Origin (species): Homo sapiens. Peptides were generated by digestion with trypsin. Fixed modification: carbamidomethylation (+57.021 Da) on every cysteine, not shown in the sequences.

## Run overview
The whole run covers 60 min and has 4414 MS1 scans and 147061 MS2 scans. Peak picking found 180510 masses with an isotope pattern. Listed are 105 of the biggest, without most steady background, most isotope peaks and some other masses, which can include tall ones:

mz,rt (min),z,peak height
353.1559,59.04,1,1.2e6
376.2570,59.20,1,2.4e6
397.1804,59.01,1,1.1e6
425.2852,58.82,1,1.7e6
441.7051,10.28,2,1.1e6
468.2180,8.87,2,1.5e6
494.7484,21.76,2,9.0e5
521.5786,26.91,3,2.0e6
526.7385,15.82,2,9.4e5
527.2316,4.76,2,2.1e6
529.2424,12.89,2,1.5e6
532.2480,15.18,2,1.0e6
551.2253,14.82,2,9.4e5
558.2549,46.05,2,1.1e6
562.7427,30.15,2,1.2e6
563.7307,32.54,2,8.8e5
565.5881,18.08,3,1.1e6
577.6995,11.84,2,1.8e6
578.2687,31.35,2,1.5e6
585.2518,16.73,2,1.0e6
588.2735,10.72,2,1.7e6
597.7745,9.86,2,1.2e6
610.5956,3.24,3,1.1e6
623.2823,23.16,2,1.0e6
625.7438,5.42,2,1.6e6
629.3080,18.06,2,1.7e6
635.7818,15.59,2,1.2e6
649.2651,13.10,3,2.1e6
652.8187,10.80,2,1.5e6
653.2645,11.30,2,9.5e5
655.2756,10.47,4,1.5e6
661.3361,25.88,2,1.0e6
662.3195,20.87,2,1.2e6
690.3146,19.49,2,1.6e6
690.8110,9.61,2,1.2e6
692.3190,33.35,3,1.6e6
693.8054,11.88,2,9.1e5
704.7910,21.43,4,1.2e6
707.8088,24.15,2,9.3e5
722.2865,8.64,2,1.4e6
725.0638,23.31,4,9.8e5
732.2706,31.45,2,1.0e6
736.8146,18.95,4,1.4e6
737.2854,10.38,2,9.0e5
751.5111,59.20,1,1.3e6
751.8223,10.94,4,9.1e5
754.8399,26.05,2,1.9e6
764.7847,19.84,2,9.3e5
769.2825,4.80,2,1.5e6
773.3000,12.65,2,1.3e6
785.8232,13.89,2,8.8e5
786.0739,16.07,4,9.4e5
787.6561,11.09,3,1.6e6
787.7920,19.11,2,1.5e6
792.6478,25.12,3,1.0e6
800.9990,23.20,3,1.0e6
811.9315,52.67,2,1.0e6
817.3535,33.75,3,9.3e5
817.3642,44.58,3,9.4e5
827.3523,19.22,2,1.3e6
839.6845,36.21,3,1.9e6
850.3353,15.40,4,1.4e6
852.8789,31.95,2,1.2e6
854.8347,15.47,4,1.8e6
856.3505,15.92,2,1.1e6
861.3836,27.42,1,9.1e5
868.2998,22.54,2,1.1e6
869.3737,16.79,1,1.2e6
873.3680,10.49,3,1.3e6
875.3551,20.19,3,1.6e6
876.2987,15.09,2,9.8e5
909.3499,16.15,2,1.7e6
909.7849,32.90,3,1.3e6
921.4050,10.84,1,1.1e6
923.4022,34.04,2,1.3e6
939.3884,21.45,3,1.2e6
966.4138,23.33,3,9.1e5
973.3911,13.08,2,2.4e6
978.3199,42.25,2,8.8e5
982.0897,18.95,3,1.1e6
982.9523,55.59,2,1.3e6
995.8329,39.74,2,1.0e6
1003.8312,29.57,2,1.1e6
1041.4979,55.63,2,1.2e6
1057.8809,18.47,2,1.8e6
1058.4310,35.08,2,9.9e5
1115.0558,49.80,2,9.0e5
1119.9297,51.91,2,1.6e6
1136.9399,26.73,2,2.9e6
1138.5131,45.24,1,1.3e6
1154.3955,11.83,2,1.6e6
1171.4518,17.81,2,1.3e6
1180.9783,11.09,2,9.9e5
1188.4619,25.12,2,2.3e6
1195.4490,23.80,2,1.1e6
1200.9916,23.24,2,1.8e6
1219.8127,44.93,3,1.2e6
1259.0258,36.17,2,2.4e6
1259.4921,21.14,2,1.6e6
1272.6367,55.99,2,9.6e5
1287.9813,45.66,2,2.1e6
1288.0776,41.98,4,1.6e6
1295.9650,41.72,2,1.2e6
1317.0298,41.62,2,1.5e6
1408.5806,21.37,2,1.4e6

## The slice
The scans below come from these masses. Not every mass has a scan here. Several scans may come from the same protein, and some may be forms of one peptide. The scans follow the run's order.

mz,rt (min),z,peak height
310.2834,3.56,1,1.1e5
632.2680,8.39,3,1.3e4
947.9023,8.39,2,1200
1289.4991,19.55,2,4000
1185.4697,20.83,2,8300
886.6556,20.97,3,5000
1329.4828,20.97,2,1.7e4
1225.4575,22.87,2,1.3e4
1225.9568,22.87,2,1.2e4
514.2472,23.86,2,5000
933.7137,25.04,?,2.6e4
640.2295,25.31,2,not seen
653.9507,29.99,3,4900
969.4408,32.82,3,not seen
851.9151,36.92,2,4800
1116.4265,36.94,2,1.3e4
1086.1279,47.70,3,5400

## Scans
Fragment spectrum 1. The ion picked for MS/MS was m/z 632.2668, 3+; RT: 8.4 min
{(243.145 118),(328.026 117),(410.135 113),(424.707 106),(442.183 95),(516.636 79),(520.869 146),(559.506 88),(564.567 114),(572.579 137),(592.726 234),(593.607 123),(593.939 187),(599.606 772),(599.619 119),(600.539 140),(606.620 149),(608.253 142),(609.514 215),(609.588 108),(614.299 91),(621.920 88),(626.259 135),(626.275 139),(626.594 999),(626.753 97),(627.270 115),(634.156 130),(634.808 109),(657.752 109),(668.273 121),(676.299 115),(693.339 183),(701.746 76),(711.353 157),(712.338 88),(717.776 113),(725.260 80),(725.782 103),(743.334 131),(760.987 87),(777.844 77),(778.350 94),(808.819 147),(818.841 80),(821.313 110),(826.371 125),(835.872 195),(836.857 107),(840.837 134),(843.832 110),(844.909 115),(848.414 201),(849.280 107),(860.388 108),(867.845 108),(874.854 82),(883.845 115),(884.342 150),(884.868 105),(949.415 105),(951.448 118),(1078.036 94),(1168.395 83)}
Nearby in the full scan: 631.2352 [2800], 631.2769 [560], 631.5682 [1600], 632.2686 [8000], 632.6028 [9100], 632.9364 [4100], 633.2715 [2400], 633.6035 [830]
Suggested sequence: KNS[+79.9663]GCGYSIHQHQGNK
Conf.: highly likely, 95%
From: Arf-GAP with SH3 domain, ANK repeat and PH domain-containing protein 3 (ASAP3, Q8TDY4)
Fragment assignments:
y6	711.353
y7 +H	848.414
y7^2+	424.707
y11^2+	634.808
y13^2+ +GC	743.334
y15^2+ +NS[+79.9663]	883.845
b2 +KN	243.145
b10^2+	592.726
b15^2+	874.854
y14-98^2+	777.844
b9-98	949.415
b12-98^2+	676.299
b14-18^2+	808.819
parent-98^3+	599.619
parent-18^3+	626.275
parent-17^3+	626.594
y14-98^2+ iso1	778.350
y15^2+ iso1	884.342

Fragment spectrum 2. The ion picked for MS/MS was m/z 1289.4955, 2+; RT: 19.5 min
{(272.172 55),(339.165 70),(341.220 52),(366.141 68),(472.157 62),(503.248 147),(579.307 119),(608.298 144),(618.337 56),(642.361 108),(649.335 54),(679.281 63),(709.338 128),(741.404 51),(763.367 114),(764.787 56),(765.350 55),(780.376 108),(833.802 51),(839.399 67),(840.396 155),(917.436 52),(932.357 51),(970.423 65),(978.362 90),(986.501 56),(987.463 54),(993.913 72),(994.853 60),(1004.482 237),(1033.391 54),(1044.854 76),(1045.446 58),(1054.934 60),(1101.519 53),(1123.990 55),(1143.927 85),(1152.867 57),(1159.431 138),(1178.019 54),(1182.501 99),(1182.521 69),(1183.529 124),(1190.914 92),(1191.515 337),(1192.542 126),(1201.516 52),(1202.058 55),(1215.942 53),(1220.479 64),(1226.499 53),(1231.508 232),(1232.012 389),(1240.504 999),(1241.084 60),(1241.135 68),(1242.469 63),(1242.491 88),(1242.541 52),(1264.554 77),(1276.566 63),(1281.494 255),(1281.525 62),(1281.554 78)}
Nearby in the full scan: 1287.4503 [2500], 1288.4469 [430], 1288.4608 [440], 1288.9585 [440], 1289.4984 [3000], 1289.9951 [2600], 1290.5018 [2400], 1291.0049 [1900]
Suggested sequence: KYSISS[+79.9663]DNS[+79.9663]DTTDSHATSTSASR
Conf.: about even, 45%
Alternatives: KYSISS[+79.9663]DNSDT[+79.9663]TDSHATSTSASR (less likely, 5%)
From: E3 ubiquitin-protein ligase Jade-2 (JADE2, Q9NQC1), if the peptide is right
Fragment assignments for the leading candidate:
y6	608.298
y7 +T	709.338
y8 +A	780.376
y9 +H	917.436
y10 +S	1004.482
y21^2+	1143.927
b5	579.307
y5-18	503.248
y10-17	987.463
y19-98^2+	994.853
b7-98	763.367
b10-98	1159.431
parent-98^2+	1240.504

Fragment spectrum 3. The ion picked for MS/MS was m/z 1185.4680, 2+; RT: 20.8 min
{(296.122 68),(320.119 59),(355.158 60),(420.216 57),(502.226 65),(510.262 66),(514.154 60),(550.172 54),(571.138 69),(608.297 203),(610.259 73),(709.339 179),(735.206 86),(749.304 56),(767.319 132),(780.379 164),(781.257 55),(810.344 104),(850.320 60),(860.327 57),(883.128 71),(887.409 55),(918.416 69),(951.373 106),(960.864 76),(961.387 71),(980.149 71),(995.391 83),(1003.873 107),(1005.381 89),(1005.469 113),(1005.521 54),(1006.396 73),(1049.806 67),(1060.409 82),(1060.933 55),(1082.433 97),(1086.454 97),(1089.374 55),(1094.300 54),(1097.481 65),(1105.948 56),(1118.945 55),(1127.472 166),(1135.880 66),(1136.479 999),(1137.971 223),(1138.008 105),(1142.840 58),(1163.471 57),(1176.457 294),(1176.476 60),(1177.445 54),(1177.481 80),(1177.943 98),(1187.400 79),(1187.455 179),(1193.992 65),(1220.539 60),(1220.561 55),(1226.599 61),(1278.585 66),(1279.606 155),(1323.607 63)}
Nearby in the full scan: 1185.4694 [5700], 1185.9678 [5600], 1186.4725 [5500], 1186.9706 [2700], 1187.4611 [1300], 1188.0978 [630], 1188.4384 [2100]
Suggested sequence: YSISSDNS[+79.9663]DTTDSHATSTSASR
Conf.: about even, 55%
Alternatives: YSISSDNSDT[+79.9663]TDSHATSTSASR (less likely, 15%); YSISS[+79.9663]DNSDTTDSHATSTSASR (less likely, 5%); YSIS[+79.9663]SDNSDTTDSHATSTSASR (less likely, 5%)
From: E3 ubiquitin-protein ligase Jade-2 (JADE2, Q9NQC1)
Fragment assignments for the leading candidate:
y4	420.216
y6 +ST	608.297
y7 +T	709.339
y8 +A	780.379
y12	1220.539
y19^2+	1003.873
y20^2+ +I	1060.409
b7	767.319
y16-98^2+	810.344
y16-18^2+	850.320
b7-18	749.304
b9-98	951.373
parent-98^2+	1136.479
parent-18^2+	1176.457

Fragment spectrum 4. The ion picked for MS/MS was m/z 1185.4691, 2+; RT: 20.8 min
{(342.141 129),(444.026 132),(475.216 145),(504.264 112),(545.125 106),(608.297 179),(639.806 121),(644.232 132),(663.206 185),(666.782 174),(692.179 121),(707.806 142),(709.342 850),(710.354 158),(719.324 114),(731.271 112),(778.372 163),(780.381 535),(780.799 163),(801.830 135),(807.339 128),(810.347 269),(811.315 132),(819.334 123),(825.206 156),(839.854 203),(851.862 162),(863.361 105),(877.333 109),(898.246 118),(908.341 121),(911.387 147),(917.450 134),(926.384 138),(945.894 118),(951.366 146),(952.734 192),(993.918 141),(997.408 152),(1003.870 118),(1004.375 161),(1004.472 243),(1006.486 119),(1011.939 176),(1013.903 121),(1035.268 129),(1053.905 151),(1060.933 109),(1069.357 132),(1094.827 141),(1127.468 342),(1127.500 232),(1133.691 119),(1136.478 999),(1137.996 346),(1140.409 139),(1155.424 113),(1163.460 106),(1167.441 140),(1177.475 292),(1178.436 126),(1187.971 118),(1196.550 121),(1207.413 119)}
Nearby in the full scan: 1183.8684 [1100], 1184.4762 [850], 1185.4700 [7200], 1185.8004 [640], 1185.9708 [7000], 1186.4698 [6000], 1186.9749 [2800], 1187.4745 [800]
Suggested sequence: YSISSDNS[+79.9663]DTTDSHATSTSASR
Conf.: about even, 50%
Alternatives: YSISSDNSDT[+79.9663]TDSHATSTSASR (less likely, 15%); YSISSDNSDTT[+79.9663]DSHATSTSASR (less likely, 15%); YSISS[+79.9663]DNSDTTDSHATSTSASR (less likely, 5%)
From: E3 ubiquitin-protein ligase Jade-2 (JADE2, Q9NQC1)
Fragment assignments for the leading candidate:
y6	608.297
y7 +T	709.342
y8 +A	780.381
y9 +H	917.450
y10 +S	1004.472
y19^2+	1003.870
y16-98^2+	810.347
y17-17^2+	908.341
y18-98^2+	911.387
b9-98	951.366
parent-98^2+	1136.478
y19^2+ iso1	1004.375

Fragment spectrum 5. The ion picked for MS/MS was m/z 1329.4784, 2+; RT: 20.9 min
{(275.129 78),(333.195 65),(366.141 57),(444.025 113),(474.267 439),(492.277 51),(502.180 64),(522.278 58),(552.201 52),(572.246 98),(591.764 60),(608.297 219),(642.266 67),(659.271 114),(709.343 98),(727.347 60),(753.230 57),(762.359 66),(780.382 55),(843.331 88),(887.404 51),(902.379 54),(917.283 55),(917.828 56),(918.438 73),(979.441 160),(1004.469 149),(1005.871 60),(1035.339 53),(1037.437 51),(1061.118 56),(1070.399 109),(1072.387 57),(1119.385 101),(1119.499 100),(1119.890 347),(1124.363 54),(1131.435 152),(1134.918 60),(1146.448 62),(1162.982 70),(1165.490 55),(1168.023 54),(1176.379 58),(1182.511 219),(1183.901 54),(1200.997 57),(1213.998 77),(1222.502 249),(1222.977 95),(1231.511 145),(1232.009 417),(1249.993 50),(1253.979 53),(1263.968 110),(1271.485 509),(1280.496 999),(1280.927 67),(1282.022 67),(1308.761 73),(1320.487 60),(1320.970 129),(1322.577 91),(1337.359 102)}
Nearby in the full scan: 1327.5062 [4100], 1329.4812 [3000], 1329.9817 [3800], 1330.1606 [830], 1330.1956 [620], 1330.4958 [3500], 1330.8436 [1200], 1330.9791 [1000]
Suggested sequence: KYSIS[+79.9663]S[+79.9663]DNS[+79.9663]DTTDSHATSTSASR
Conf.: more likely than not, 65%
Alternatives: KYS[+79.9663]ISS[+79.9663]DNS[+79.9663]DTTDSHATSTSASR (less likely, 30%)
From: E3 ubiquitin-protein ligase Jade-2 (JADE2, Q9NQC1)
Fragment assignments for the leading candidate:
y6	608.297
y7 +T	709.343
y8 +A	780.382
y10 +SH	1004.469
y11 +D	1119.499
y21^2+	1183.901
b4	492.277
b5 +S[+79.9663]	659.271
b10	1337.359
b19^2+	1119.890
y8-18	762.359
y21-98^2+	1134.918
b4-18	474.267
b7-98	843.331
b9-98	1124.363
parent-98^2+	1280.496
parent-18^2+	1320.487
parent-17^2+	1320.970

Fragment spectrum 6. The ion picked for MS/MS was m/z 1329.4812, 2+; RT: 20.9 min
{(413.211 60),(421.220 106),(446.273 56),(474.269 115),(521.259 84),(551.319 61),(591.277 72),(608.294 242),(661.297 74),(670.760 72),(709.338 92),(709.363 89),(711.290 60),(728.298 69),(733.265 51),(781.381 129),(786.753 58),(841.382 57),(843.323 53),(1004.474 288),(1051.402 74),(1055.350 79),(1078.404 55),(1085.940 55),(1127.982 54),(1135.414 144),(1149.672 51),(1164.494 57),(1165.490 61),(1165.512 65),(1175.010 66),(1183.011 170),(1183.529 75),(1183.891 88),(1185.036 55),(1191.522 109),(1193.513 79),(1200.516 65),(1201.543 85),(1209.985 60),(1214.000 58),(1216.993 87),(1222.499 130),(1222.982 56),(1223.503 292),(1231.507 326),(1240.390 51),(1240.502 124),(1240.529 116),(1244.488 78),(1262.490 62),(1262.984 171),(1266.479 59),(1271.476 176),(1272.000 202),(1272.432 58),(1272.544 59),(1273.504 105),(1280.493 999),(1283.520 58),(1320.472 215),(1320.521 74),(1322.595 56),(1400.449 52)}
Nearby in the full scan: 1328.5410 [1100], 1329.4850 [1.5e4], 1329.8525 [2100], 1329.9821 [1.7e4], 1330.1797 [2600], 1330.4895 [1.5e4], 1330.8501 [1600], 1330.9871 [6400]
Suggested sequence: KYS[+79.9663]ISS[+79.9663]DNS[+79.9663]DTTDSHATSTSASR
Conf.: about even, 50%
Alternatives: KYSIS[+79.9663]S[+79.9663]DNS[+79.9663]DTTDSHATSTSASR (less likely, 20%); KYS[+79.9663]IS[+79.9663]SDNS[+79.9663]DTTDSHATSTSASR (less likely, 15%)
From: E3 ubiquitin-protein ligase Jade-2 (JADE2, Q9NQC1)
Fragment assignments for the leading candidate:
y5	521.259
y6 +S	608.294
y7 +T	709.338
y10 +SHA	1004.474
y13^2+ +TTD	661.297
y21^2+	1183.891
b8	1055.350
y6-17	591.277
y20-98^2+	1051.402
b4-98	474.269
b6-98	728.298
b7-98	843.323
parent-98^2+	1280.493
parent-18^2+	1320.472

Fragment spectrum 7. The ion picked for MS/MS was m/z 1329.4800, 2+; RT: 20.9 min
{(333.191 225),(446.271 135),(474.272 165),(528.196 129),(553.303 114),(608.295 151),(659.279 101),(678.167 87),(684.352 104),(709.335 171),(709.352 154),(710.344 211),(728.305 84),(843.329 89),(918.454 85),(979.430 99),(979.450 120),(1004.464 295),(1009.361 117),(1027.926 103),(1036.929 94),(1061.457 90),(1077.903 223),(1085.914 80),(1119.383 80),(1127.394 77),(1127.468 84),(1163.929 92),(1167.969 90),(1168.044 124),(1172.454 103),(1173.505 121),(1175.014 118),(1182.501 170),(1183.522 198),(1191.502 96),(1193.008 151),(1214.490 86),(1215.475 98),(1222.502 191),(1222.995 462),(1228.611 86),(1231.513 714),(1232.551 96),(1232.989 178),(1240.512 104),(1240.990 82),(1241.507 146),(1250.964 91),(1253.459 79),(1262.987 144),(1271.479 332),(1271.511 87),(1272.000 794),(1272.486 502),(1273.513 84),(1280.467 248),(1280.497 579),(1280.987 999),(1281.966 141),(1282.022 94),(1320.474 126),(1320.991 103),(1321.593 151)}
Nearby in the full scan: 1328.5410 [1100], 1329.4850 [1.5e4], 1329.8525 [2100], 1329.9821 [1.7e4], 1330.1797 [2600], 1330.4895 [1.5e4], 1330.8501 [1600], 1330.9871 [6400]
Suggested sequence: KYS[+79.9663]ISS[+79.9663]DNS[+79.9663]DTTDSHATSTSASR
Conf.: about even, 45%
Alternatives: KYSIS[+79.9663]S[+79.9663]DNS[+79.9663]DTTDSHATSTSASR (less likely, 35%); KY[+79.9663]SISS[+79.9663]DNS[+79.9663]DTTDSHATSTSASR (less likely, 5%)
From: E3 ubiquitin-protein ligase Jade-2 (JADE2, Q9NQC1)
Fragment assignments for the leading candidate:
y3 +ASR	333.191
y6 +STS	608.295
y7 +T	709.352
y10 +SHA	1004.464
y13 +TTD	1321.593
b5	659.279
b4-98	474.272
b6-98	728.305
b7-98	843.329
parent-98^2+	1280.497
parent-18^2+	1320.474
parent-17^2+	1320.991
parent-98^2+ iso1	1280.987

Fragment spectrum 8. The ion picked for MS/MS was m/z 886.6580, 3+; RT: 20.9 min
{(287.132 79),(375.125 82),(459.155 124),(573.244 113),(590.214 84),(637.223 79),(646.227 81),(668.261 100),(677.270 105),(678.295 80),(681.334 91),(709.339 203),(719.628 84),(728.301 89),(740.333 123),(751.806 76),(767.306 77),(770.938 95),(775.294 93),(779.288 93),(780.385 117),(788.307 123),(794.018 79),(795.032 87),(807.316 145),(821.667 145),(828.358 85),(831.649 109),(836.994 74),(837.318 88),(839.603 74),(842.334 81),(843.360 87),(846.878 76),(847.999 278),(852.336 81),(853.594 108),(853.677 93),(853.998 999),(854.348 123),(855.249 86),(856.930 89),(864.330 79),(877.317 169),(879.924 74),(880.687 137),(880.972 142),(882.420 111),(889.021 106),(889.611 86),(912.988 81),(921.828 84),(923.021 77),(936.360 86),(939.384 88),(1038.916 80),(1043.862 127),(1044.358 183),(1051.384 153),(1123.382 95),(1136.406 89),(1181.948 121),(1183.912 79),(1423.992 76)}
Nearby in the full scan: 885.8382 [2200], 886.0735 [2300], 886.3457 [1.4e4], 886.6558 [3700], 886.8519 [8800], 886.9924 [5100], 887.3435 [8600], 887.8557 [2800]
Suggested sequence: KYS[+79.9663]ISS[+79.9663]DNS[+79.9663]DTTDSHATSTSASR
Conf.: less likely, 15%
Alternatives: KYS[+79.9663]ISSDNS[+79.9663]DTTDS[+79.9663]HATSTSASR (less likely, 10%); KYS[+79.9663]IS[+79.9663]SDNSDTTDS[+79.9663]HATSTSASR (less likely, 5%); KYS[+79.9663]IS[+79.9663]SDNS[+79.9663]DTTDSHATSTSASR (less likely, 5%)
From: E3 ubiquitin-protein ligase Jade-2 (JADE2, Q9NQC1), if the peptide is right
Fragment assignments for the leading candidate:
y7	709.339
y8 +A	780.385
y19^2+	1043.862
y21^2+ +S[+79.9663]I	1183.912
b3 +KYS[+79.9663]	459.155
b6-98	728.301
parent-98^3+	853.998
parent-17^3+	880.972
y19^2+ iso1	1044.358

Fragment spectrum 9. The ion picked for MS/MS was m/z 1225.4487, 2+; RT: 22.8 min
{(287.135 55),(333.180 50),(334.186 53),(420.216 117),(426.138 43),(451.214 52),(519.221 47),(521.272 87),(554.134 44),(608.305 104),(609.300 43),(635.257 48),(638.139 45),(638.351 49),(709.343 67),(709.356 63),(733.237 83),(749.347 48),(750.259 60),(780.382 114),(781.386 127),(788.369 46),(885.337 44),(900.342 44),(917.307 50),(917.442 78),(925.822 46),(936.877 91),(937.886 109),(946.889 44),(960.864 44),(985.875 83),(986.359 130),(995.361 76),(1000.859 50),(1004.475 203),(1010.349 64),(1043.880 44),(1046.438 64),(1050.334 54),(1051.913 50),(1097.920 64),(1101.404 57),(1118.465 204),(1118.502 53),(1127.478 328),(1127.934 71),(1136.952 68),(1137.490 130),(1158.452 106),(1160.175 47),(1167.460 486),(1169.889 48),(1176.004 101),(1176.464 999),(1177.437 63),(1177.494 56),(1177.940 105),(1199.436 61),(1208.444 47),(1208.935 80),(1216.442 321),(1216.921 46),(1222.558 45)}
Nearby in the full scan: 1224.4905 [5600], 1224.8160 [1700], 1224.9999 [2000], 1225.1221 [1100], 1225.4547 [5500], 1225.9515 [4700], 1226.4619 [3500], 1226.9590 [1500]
Suggested sequence: YSISS[+79.9663]DNS[+79.9663]DTTDSHATSTSASR
Conf.: less likely, 20%
Alternatives: YSISS[+79.9663]DNSDT[+79.9663]TDSHATSTSASR (less likely, 10%); YS[+79.9663]ISSDNS[+79.9663]DTTDSHATSTSASR (less likely, 10%); YS[+79.9663]ISSDNSDT[+79.9663]TDSHATSTSASR (less likely, 5%)
From: E3 ubiquitin-protein ligase Jade-2 (JADE2, Q9NQC1), if the peptide is right
Fragment assignments for the leading candidate:
y4	420.216
y5 +T	521.272
y6 +S	608.305
y7 +T	709.343
y8 +A	780.382
y9 +H	917.442
y10 +S	1004.475
y19^2+	1043.880
b4	451.214
b6 +S[+79.9663]D	733.237
b6-98	635.257
parent-98^2+	1176.464
parent-18^2+	1216.442
parent-17^2+	1216.921

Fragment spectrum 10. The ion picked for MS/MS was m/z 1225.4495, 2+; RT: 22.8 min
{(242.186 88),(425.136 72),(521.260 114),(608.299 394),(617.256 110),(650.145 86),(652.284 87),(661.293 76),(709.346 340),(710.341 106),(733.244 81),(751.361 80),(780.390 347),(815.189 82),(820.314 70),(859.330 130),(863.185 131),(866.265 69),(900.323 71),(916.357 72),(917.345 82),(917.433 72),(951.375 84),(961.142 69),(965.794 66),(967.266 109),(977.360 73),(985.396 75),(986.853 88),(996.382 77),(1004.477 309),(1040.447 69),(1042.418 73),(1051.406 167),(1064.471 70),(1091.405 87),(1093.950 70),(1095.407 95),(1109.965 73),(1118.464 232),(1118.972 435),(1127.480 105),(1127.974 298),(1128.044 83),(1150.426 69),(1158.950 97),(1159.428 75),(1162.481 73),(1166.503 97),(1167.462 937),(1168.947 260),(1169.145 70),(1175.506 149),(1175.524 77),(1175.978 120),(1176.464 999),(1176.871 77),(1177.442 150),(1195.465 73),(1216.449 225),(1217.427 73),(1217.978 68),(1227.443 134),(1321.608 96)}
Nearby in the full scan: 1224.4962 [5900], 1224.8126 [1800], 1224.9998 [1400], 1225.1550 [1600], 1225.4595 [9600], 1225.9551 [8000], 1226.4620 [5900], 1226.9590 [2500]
Suggested sequence: YSISS[+79.9663]DNS[+79.9663]DTTDSHATSTSASR
Conf.: less likely, 25%
Alternatives: YS[+79.9663]ISSDNS[+79.9663]DTTDSHATSTSASR (less likely, 20%); YSIS[+79.9663]SDNS[+79.9663]DTTDSHATSTSASR (less likely, 15%); YS[+79.9663]ISSDNSDT[+79.9663]TDSHATSTSASR (less likely, 5%)
From: E3 ubiquitin-protein ligase Jade-2 (JADE2, Q9NQC1), if the peptide is right
Fragment assignments for the leading candidate:
y5	521.260
y6 +S	608.299
y7 +T	709.346
y8 +A	780.390
y9 +H	917.433
y10 +S	1004.477
y13 +TTD	1321.608
y13^2+	661.293
y16^2+ +NS[+79.9663]D	859.330
b6	733.244
y18-98^2+	951.375
y20-98^2+	1051.406
y20-18^2+	1091.405
parent-98^2+	1176.464
parent-18^2+	1216.449

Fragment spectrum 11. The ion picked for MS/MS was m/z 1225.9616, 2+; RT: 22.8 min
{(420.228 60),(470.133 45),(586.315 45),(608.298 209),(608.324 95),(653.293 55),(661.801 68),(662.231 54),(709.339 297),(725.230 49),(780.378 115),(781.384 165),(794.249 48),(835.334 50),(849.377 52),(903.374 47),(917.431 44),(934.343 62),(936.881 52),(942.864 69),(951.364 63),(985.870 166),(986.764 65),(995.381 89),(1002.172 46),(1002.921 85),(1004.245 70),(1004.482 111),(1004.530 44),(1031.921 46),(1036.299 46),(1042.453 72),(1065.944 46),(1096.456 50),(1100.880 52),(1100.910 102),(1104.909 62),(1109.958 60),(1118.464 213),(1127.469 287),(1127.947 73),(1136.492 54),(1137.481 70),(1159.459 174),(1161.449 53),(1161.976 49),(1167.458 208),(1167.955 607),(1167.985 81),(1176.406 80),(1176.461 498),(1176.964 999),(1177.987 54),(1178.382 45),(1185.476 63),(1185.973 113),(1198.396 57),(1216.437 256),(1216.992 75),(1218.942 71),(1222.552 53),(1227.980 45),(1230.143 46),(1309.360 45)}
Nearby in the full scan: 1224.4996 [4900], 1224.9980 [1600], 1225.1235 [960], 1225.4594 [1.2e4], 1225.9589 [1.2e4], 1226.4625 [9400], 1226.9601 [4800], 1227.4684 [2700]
Suggested sequence: no confident match

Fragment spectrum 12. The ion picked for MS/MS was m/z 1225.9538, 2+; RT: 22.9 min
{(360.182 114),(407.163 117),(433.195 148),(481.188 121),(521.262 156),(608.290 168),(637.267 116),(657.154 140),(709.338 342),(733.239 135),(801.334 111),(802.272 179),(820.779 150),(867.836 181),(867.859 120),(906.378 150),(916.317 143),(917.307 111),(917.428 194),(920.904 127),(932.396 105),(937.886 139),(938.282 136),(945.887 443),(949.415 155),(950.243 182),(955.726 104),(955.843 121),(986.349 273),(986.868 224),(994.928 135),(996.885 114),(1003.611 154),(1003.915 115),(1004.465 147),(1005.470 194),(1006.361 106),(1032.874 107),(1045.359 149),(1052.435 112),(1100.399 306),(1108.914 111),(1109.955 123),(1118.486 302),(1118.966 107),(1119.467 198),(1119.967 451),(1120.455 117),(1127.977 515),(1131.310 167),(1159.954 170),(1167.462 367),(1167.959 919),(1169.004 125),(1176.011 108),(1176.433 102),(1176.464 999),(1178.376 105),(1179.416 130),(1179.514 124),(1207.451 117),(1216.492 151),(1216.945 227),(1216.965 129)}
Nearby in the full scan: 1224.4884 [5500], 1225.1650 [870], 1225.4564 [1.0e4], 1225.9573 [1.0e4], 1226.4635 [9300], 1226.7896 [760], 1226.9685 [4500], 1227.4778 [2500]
Suggested sequence: YSISS[+79.9663]DNS[+79.9663]DTTDSHATSTSASR with an M+1 precursor
Conf.: less likely, 15%
Alternatives: YSISS[+79.9663]DNSDT[+79.9663]TDSHATSTSASR with an M+1 precursor (less likely, 15%); YSISS[+79.9663]DNSDTT[+79.9663]DSHATSTSASR with an M+1 precursor (less likely, 10%); YSIS[+79.9663]SDNSDT[+79.9663]TDSHATSTSASR with an M+1 precursor (less likely, 10%)
From: E3 ubiquitin-protein ligase Jade-2 (JADE2, Q9NQC1), if the peptide is right
Fragment assignments for the leading candidate:
y5	521.262
y6 +S	608.290
y7 +T	709.338
y9 +HA	917.428
y10 +S	1004.465
y20^2+	1100.399
b6	733.239
y17-98^2+	867.859
b4-18	433.195
parent-98^2+	1176.464
parent-17^2+	1216.945
y10 iso1	1005.470

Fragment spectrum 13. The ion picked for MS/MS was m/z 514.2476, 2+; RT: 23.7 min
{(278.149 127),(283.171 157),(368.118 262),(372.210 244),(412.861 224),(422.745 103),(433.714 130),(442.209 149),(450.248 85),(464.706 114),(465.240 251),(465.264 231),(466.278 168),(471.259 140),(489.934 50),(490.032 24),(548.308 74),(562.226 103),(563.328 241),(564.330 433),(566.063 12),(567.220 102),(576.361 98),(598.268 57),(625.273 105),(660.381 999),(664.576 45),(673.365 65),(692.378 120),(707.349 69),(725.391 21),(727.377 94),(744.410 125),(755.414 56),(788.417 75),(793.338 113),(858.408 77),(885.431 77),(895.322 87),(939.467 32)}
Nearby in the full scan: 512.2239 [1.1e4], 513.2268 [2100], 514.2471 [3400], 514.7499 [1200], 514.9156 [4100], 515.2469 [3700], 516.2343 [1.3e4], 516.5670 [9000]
Suggested sequence: SVT[+79.9663]PPPPPR
Conf.: more likely than not, 75%
Alternatives: S[+79.9663]VTPPPPPR (less likely, 20%)
From: Serine/threonine-protein kinase LATS1 (LATS1, O95835)
Fragment assignments for the leading candidate:
y4	466.278
y5 +P	563.328
y6 +P	660.381
b3 +SVT[+79.9663]	368.118
b5 +PP	562.226
y7-98^2+	372.210
b8-98	755.414
parent-98^2+	465.264

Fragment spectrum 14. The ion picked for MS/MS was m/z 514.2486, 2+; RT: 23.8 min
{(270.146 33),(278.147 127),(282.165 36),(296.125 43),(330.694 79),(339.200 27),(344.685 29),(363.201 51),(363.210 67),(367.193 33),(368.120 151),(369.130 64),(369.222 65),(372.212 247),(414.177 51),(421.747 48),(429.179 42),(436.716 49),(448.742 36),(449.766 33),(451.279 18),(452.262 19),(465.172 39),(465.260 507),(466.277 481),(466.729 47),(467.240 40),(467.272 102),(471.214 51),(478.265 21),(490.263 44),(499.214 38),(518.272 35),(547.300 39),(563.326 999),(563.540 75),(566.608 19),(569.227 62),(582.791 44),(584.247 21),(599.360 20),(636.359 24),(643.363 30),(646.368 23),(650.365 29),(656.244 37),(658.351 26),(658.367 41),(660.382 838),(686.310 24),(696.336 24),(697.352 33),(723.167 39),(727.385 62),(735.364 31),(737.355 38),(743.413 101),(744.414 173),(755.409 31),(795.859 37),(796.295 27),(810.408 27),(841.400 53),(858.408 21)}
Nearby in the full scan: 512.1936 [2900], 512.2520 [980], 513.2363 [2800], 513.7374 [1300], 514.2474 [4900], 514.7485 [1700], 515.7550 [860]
Suggested sequence: SVT[+79.9663]PPPPPR
Conf.: almost certain, 99%
From: Serine/threonine-protein kinase LATS1 (LATS1, O95835)
Fragment assignments:
y3 +PPR	369.222
y4 +P	466.277
y5 +P	563.326
y5^2+	282.165
y6 +P	660.382
y6^2+	330.694
y7 +T[+79.9663]	841.400
b3 +SVT[+79.9663]	368.120
b4 +P	465.172
y6-17	643.363
y7-98	743.413
y7-98^2+	372.212
y8-98^2+	421.747
b3-98	270.146
b4-98	367.193
b7-98	658.351
b8-98	755.409
parent-98^2+	465.260

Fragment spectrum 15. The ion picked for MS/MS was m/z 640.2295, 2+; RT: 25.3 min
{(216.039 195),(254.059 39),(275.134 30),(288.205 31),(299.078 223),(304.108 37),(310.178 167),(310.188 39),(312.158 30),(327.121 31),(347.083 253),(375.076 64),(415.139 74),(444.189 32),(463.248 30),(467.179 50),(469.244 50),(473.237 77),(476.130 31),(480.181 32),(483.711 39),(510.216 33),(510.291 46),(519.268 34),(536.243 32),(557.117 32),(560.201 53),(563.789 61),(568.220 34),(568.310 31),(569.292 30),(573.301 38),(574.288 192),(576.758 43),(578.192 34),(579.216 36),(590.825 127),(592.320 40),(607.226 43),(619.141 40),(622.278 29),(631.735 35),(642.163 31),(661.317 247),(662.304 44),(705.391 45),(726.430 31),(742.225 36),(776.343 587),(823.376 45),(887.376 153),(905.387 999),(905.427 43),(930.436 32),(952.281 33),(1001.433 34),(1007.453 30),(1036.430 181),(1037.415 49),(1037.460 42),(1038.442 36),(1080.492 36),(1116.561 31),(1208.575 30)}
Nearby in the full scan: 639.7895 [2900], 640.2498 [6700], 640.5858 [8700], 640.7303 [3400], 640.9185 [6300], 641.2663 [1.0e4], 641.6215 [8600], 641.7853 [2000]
Suggested sequence: Y[+79.9663]MEDSTYYK
Conf.: almost certain, 99%
From: Focal adhesion kinase 1 (PTK2, Q05397)
Fragment assignments:
y2 +YK	310.178
y3 +Y	473.237
y4 +T	574.288
y5 +S	661.317
y6 +D	776.343
y7 +E	905.387
y8 +M	1036.430
b2 +Y[+79.9663]M	375.076
b4 +ED	619.141
y7-18	887.376
y7-18^2+	444.189
b7-18	952.281
a1	216.039
a2	347.083
a3	476.130
int. DSTY	467.179

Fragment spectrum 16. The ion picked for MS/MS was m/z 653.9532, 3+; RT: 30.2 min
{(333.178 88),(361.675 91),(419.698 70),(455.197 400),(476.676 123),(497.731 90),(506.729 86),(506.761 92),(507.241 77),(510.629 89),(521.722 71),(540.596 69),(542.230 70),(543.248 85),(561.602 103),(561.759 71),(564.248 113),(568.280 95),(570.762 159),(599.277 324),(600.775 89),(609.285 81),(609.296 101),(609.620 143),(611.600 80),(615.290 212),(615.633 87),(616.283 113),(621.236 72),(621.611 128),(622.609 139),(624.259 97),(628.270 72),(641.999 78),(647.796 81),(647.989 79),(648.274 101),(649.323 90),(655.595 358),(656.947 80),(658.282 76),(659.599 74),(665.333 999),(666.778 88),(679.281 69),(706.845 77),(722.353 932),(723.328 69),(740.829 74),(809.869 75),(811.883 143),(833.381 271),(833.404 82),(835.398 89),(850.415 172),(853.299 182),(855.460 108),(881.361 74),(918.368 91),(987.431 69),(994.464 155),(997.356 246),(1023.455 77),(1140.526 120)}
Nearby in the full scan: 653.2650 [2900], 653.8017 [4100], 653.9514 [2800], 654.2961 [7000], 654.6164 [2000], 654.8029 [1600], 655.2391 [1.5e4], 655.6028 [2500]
Suggested sequence: GS[+79.9663]IDREDGSLQGPIGNQH
Conf.: highly likely, 85%
From: Focal adhesion kinase 1 (PTK2, Q05397)
Fragment assignments:
y4	455.197
y5 +I	568.280
y6 +P	665.333
y7 +G	722.353
y7^2+	361.675
y8 +Q	850.415
y15^2+	811.883
b7	853.299
b9 +GS	997.356
y8-17	833.381
b10-98^2+	506.729
b11-98	1140.526
b11-98^2+	570.762
b12-98^2+	599.277
b13-98^2+	647.796

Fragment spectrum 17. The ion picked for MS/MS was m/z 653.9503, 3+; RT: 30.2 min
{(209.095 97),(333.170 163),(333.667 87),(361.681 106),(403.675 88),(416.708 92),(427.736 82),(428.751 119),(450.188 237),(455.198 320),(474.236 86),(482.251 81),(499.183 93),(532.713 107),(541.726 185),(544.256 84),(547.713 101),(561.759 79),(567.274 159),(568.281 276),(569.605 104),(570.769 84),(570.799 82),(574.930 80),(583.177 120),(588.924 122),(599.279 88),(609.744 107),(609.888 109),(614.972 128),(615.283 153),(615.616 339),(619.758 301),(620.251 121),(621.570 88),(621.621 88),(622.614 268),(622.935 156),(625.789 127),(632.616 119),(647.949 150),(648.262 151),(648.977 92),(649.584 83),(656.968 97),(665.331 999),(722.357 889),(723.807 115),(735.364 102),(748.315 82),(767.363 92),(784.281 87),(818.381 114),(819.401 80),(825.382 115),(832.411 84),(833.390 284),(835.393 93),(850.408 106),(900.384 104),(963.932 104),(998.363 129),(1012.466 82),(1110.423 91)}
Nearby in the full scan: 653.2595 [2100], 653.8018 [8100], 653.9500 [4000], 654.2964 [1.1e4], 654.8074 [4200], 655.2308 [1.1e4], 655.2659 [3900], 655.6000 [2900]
Same precursor as scan 16 and at about the same time. Recurring here: that scan's y4, y5, y6, y7, y7^2+ and y8.
Suggested sequence: GS[+79.9663]IDREDGSLQGPIGNQH
Conf.: about even, 50%
Alternatives: GSIDREDGS[+79.9663]LQGPIGNQH (less likely, 35%)
From: Focal adhesion kinase 1 (PTK2, Q05397)
Fragment assignments for the leading candidate:
y4	455.198
y5 +I	568.281
y6 +P	665.331
y6^2+	333.170
y7 +G	722.357
y7^2+	361.681
y8 +Q	850.408
y9^2+ +L	482.251
b9^2+	499.183
b11^2+ +LQ	619.758
b12^2+ +G	648.262
y8-17	833.390
b9-98^2+	450.188
b10-98	1012.466
b11-98^2+	570.769
b12-98^2+	599.279
parent-18^3+	647.949

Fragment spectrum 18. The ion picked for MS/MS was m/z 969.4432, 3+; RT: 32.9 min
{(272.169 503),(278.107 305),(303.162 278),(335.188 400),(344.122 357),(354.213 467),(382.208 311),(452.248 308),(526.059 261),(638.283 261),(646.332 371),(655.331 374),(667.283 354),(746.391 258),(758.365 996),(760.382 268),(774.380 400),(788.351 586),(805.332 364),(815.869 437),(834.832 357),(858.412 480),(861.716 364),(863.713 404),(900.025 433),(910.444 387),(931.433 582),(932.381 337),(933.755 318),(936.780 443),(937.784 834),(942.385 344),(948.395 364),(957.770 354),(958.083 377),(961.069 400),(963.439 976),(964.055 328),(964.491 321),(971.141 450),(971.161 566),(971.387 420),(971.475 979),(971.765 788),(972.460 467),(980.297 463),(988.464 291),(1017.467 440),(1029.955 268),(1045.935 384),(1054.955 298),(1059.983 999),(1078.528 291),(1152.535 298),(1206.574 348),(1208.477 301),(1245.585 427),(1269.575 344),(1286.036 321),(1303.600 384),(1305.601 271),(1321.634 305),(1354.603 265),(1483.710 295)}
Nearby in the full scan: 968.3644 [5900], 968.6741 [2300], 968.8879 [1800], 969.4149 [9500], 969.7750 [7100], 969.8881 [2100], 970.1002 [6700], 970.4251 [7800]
Suggested sequence: QATVSWDSGGSDEAPPKPSRPGYPS[+79.9663]PR
Conf.: about even, 55%
Alternatives: QATVSWDSGGSDEAPPKPSRPGY[+79.9663]PSPR (less likely, 35%)
From: Focal adhesion kinase 1 (PTK2, Q05397)
Fragment assignments for the leading candidate:
y2 +PR	272.169
y11	1321.634
y13^2+ +PP	758.365
y15^2+ +EA	858.412
y20^2+	1059.983
y24^2+	1303.600
b7	788.351
y17-98^2+	910.444
b4-18	382.208
parent-98^3+	936.780
parent-18^3+	963.439

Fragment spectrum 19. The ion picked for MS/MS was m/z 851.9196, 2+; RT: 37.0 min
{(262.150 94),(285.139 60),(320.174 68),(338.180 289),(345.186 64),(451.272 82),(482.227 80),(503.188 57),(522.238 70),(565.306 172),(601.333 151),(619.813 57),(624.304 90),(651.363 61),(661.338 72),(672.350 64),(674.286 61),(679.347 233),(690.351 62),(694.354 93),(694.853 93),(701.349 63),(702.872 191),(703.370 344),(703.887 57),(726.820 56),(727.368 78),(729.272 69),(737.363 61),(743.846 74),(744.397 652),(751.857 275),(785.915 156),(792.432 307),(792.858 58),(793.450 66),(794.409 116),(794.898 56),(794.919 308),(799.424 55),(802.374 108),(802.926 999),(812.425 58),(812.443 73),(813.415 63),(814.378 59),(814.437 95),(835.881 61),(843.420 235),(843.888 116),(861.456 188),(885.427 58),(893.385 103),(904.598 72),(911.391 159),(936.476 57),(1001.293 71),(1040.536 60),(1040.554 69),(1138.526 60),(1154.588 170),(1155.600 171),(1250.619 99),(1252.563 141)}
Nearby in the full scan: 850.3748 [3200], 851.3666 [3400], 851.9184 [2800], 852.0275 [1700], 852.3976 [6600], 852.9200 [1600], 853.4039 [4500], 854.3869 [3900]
Suggested sequence: SLHINNIS[+79.9663]PGNTISR
Conf.: almost certain, 99%
From: Ras and EF-hand domain-containing protein (RASEF, Q8IZ41)
Fragment assignments:
y2 +SR	262.150
y7	744.397
y8 +S[+79.9663]	911.391
y10 +NI	1138.526
y11 +N	1252.563
y13^2+ +HI	751.857
b3 +SLH	338.180
b5 +IN	565.306
b6 +N	679.347
b7 +I	792.432
y7-17	727.368
y8-98	813.415
y8-18	893.385
y10-98	1040.554
y11-98	1154.588
y13-98^2+	702.872
b3-18	320.174
b6-18	661.338
b8-98	861.456
b13-98^2+	672.350
parent-98^2+	802.926
y11-98 iso1	1155.600

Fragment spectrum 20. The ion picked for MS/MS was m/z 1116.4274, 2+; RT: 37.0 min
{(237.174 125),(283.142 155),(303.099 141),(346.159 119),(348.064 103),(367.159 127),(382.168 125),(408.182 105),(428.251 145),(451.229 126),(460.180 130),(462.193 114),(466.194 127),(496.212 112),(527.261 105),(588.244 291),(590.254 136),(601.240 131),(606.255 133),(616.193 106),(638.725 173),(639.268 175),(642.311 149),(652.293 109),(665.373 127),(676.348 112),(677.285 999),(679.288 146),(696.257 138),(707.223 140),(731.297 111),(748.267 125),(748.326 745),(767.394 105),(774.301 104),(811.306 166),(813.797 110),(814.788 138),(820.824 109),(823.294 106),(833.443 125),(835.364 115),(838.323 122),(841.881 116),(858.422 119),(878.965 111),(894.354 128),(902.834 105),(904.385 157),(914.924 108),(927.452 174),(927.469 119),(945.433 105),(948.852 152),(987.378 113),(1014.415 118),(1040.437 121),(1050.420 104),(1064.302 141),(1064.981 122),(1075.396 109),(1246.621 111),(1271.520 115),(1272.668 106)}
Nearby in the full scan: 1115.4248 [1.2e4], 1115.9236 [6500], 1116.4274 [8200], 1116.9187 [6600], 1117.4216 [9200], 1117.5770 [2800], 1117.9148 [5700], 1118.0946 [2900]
Suggested sequence: unidentified

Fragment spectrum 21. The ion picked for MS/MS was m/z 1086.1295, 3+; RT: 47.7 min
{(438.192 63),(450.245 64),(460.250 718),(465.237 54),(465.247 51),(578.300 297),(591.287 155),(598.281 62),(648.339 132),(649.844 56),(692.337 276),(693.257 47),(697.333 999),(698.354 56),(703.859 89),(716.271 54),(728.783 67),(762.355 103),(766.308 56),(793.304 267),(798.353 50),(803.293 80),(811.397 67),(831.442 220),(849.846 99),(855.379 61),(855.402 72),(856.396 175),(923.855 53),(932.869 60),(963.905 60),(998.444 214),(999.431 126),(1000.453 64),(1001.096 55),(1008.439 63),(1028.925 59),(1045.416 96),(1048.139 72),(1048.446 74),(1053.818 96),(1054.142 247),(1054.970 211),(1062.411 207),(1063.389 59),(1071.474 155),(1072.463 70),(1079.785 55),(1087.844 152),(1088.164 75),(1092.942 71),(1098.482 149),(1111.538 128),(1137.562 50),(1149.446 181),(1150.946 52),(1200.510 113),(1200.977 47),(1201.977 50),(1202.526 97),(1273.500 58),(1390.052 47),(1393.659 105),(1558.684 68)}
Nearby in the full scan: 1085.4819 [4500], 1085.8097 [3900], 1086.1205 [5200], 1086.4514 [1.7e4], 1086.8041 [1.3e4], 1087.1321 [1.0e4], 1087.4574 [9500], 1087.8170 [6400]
Suggested sequence: THAVSVSETDDY[+79.9663]AEIIDEEDTYTMPSTR with an M+1 precursor
Conf.: more likely than not, 65%
Alternatives: T[+79.9663]HAVSVSETDDYAEIIDEEDTYTMPSTR with an M+1 precursor (less likely, 5%); THAVS[+79.9663]VSETDDYAEIIDEEDTYTMPSTR with an M+1 precursor (less likely, 5%); THAVSVSET[+79.9663]DDYAEIIDEEDTYTMPSTR with an M+1 precursor (less likely, 5%)
From: Focal adhesion kinase 1 (PTK2, Q05397)
Fragment assignments for the leading candidate:
y4	460.250
y5 +M	591.287
y6 +T	692.337
y7 +Y	855.402
y9 +DT	1071.474
y10 +E	1200.510
b8	811.397
b12^2+	693.257
b13^2+ +A	728.783
b14^2+ +E	793.304
b15^2+ +I	849.846
b17^2+ +ID	963.905
b19^2+ +EE	1092.942
b21^2+ +DT	1200.977
b22-18^2+	1273.500
parent-18^3+	1079.785

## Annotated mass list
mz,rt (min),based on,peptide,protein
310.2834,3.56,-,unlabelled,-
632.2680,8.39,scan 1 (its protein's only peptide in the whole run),KNS[+79.9663]GCGYSIHQHQGNK,ASAP3 (rests on one peptide)
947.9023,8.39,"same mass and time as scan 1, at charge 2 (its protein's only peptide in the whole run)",KNS[+79.9663]GCGYSIHQHQGNK,ASAP3 (rests on one peptide)
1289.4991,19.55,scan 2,KYSISS[+79.9663]DNS[+79.9663]DTTDSHATSTSASR (only a guess),"JADE2, if the peptide is right"
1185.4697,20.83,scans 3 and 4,YSISSDNS[+79.9663]DTTDSHATSTSASR (site uncertain),JADE2
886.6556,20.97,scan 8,KYS[+79.9663]ISS[+79.9663]DNS[+79.9663]DTTDSHATSTSASR (only a guess),"JADE2, if the peptide is right"
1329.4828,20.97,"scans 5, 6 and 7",KYSIS[+79.9663]S[+79.9663]DNS[+79.9663]DTTDSHATSTSASR (site uncertain),JADE2
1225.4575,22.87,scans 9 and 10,YSISS[+79.9663]DNS[+79.9663]DTTDSHATSTSASR (only a guess),"JADE2, if the peptide is right"
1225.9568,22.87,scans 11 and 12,YSISS[+79.9663]DNS[+79.9663]DTTDSHATSTSASR with an M+1 precursor (only a guess),"JADE2, if the peptide is right"
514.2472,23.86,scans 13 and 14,SVT[+79.9663]PPPPPR,LATS1
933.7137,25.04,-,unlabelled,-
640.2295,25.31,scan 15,Y[+79.9663]MEDSTYYK,PTK2
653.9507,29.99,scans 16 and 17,GS[+79.9663]IDREDGSLQGPIGNQH,PTK2
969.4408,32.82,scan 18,QATVSWDSGGSDEAPPKPSRPGYPS[+79.9663]PR (site uncertain),PTK2
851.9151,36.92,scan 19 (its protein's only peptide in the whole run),SLHINNIS[+79.9663]PGNTISR,RASEF (rests on one peptide)
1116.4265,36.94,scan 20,unlabelled,-
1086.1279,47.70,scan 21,THAVSVSETDDY[+79.9663]AEIIDEEDTYTMPSTR with an M+1 precursor (site uncertain),PTK2

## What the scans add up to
- Scans 3, 4, 5, 6 and 7: 2 peptides of E3 ubiquitin-protein ligase Jade-2 (JADE2, Q9NQC1). These scans cover residues 7-29 of its 790 residues. Scans 2, 8, 9, 10 and 12 may belong here too.
- Scans 15, 16, 17, 18 and 21: 4 peptides of Focal adhesion kinase 1 (PTK2, Q05397). These scans cover residues 386-413, 570-578, 698-724 and 842-859 of its 1052 residues.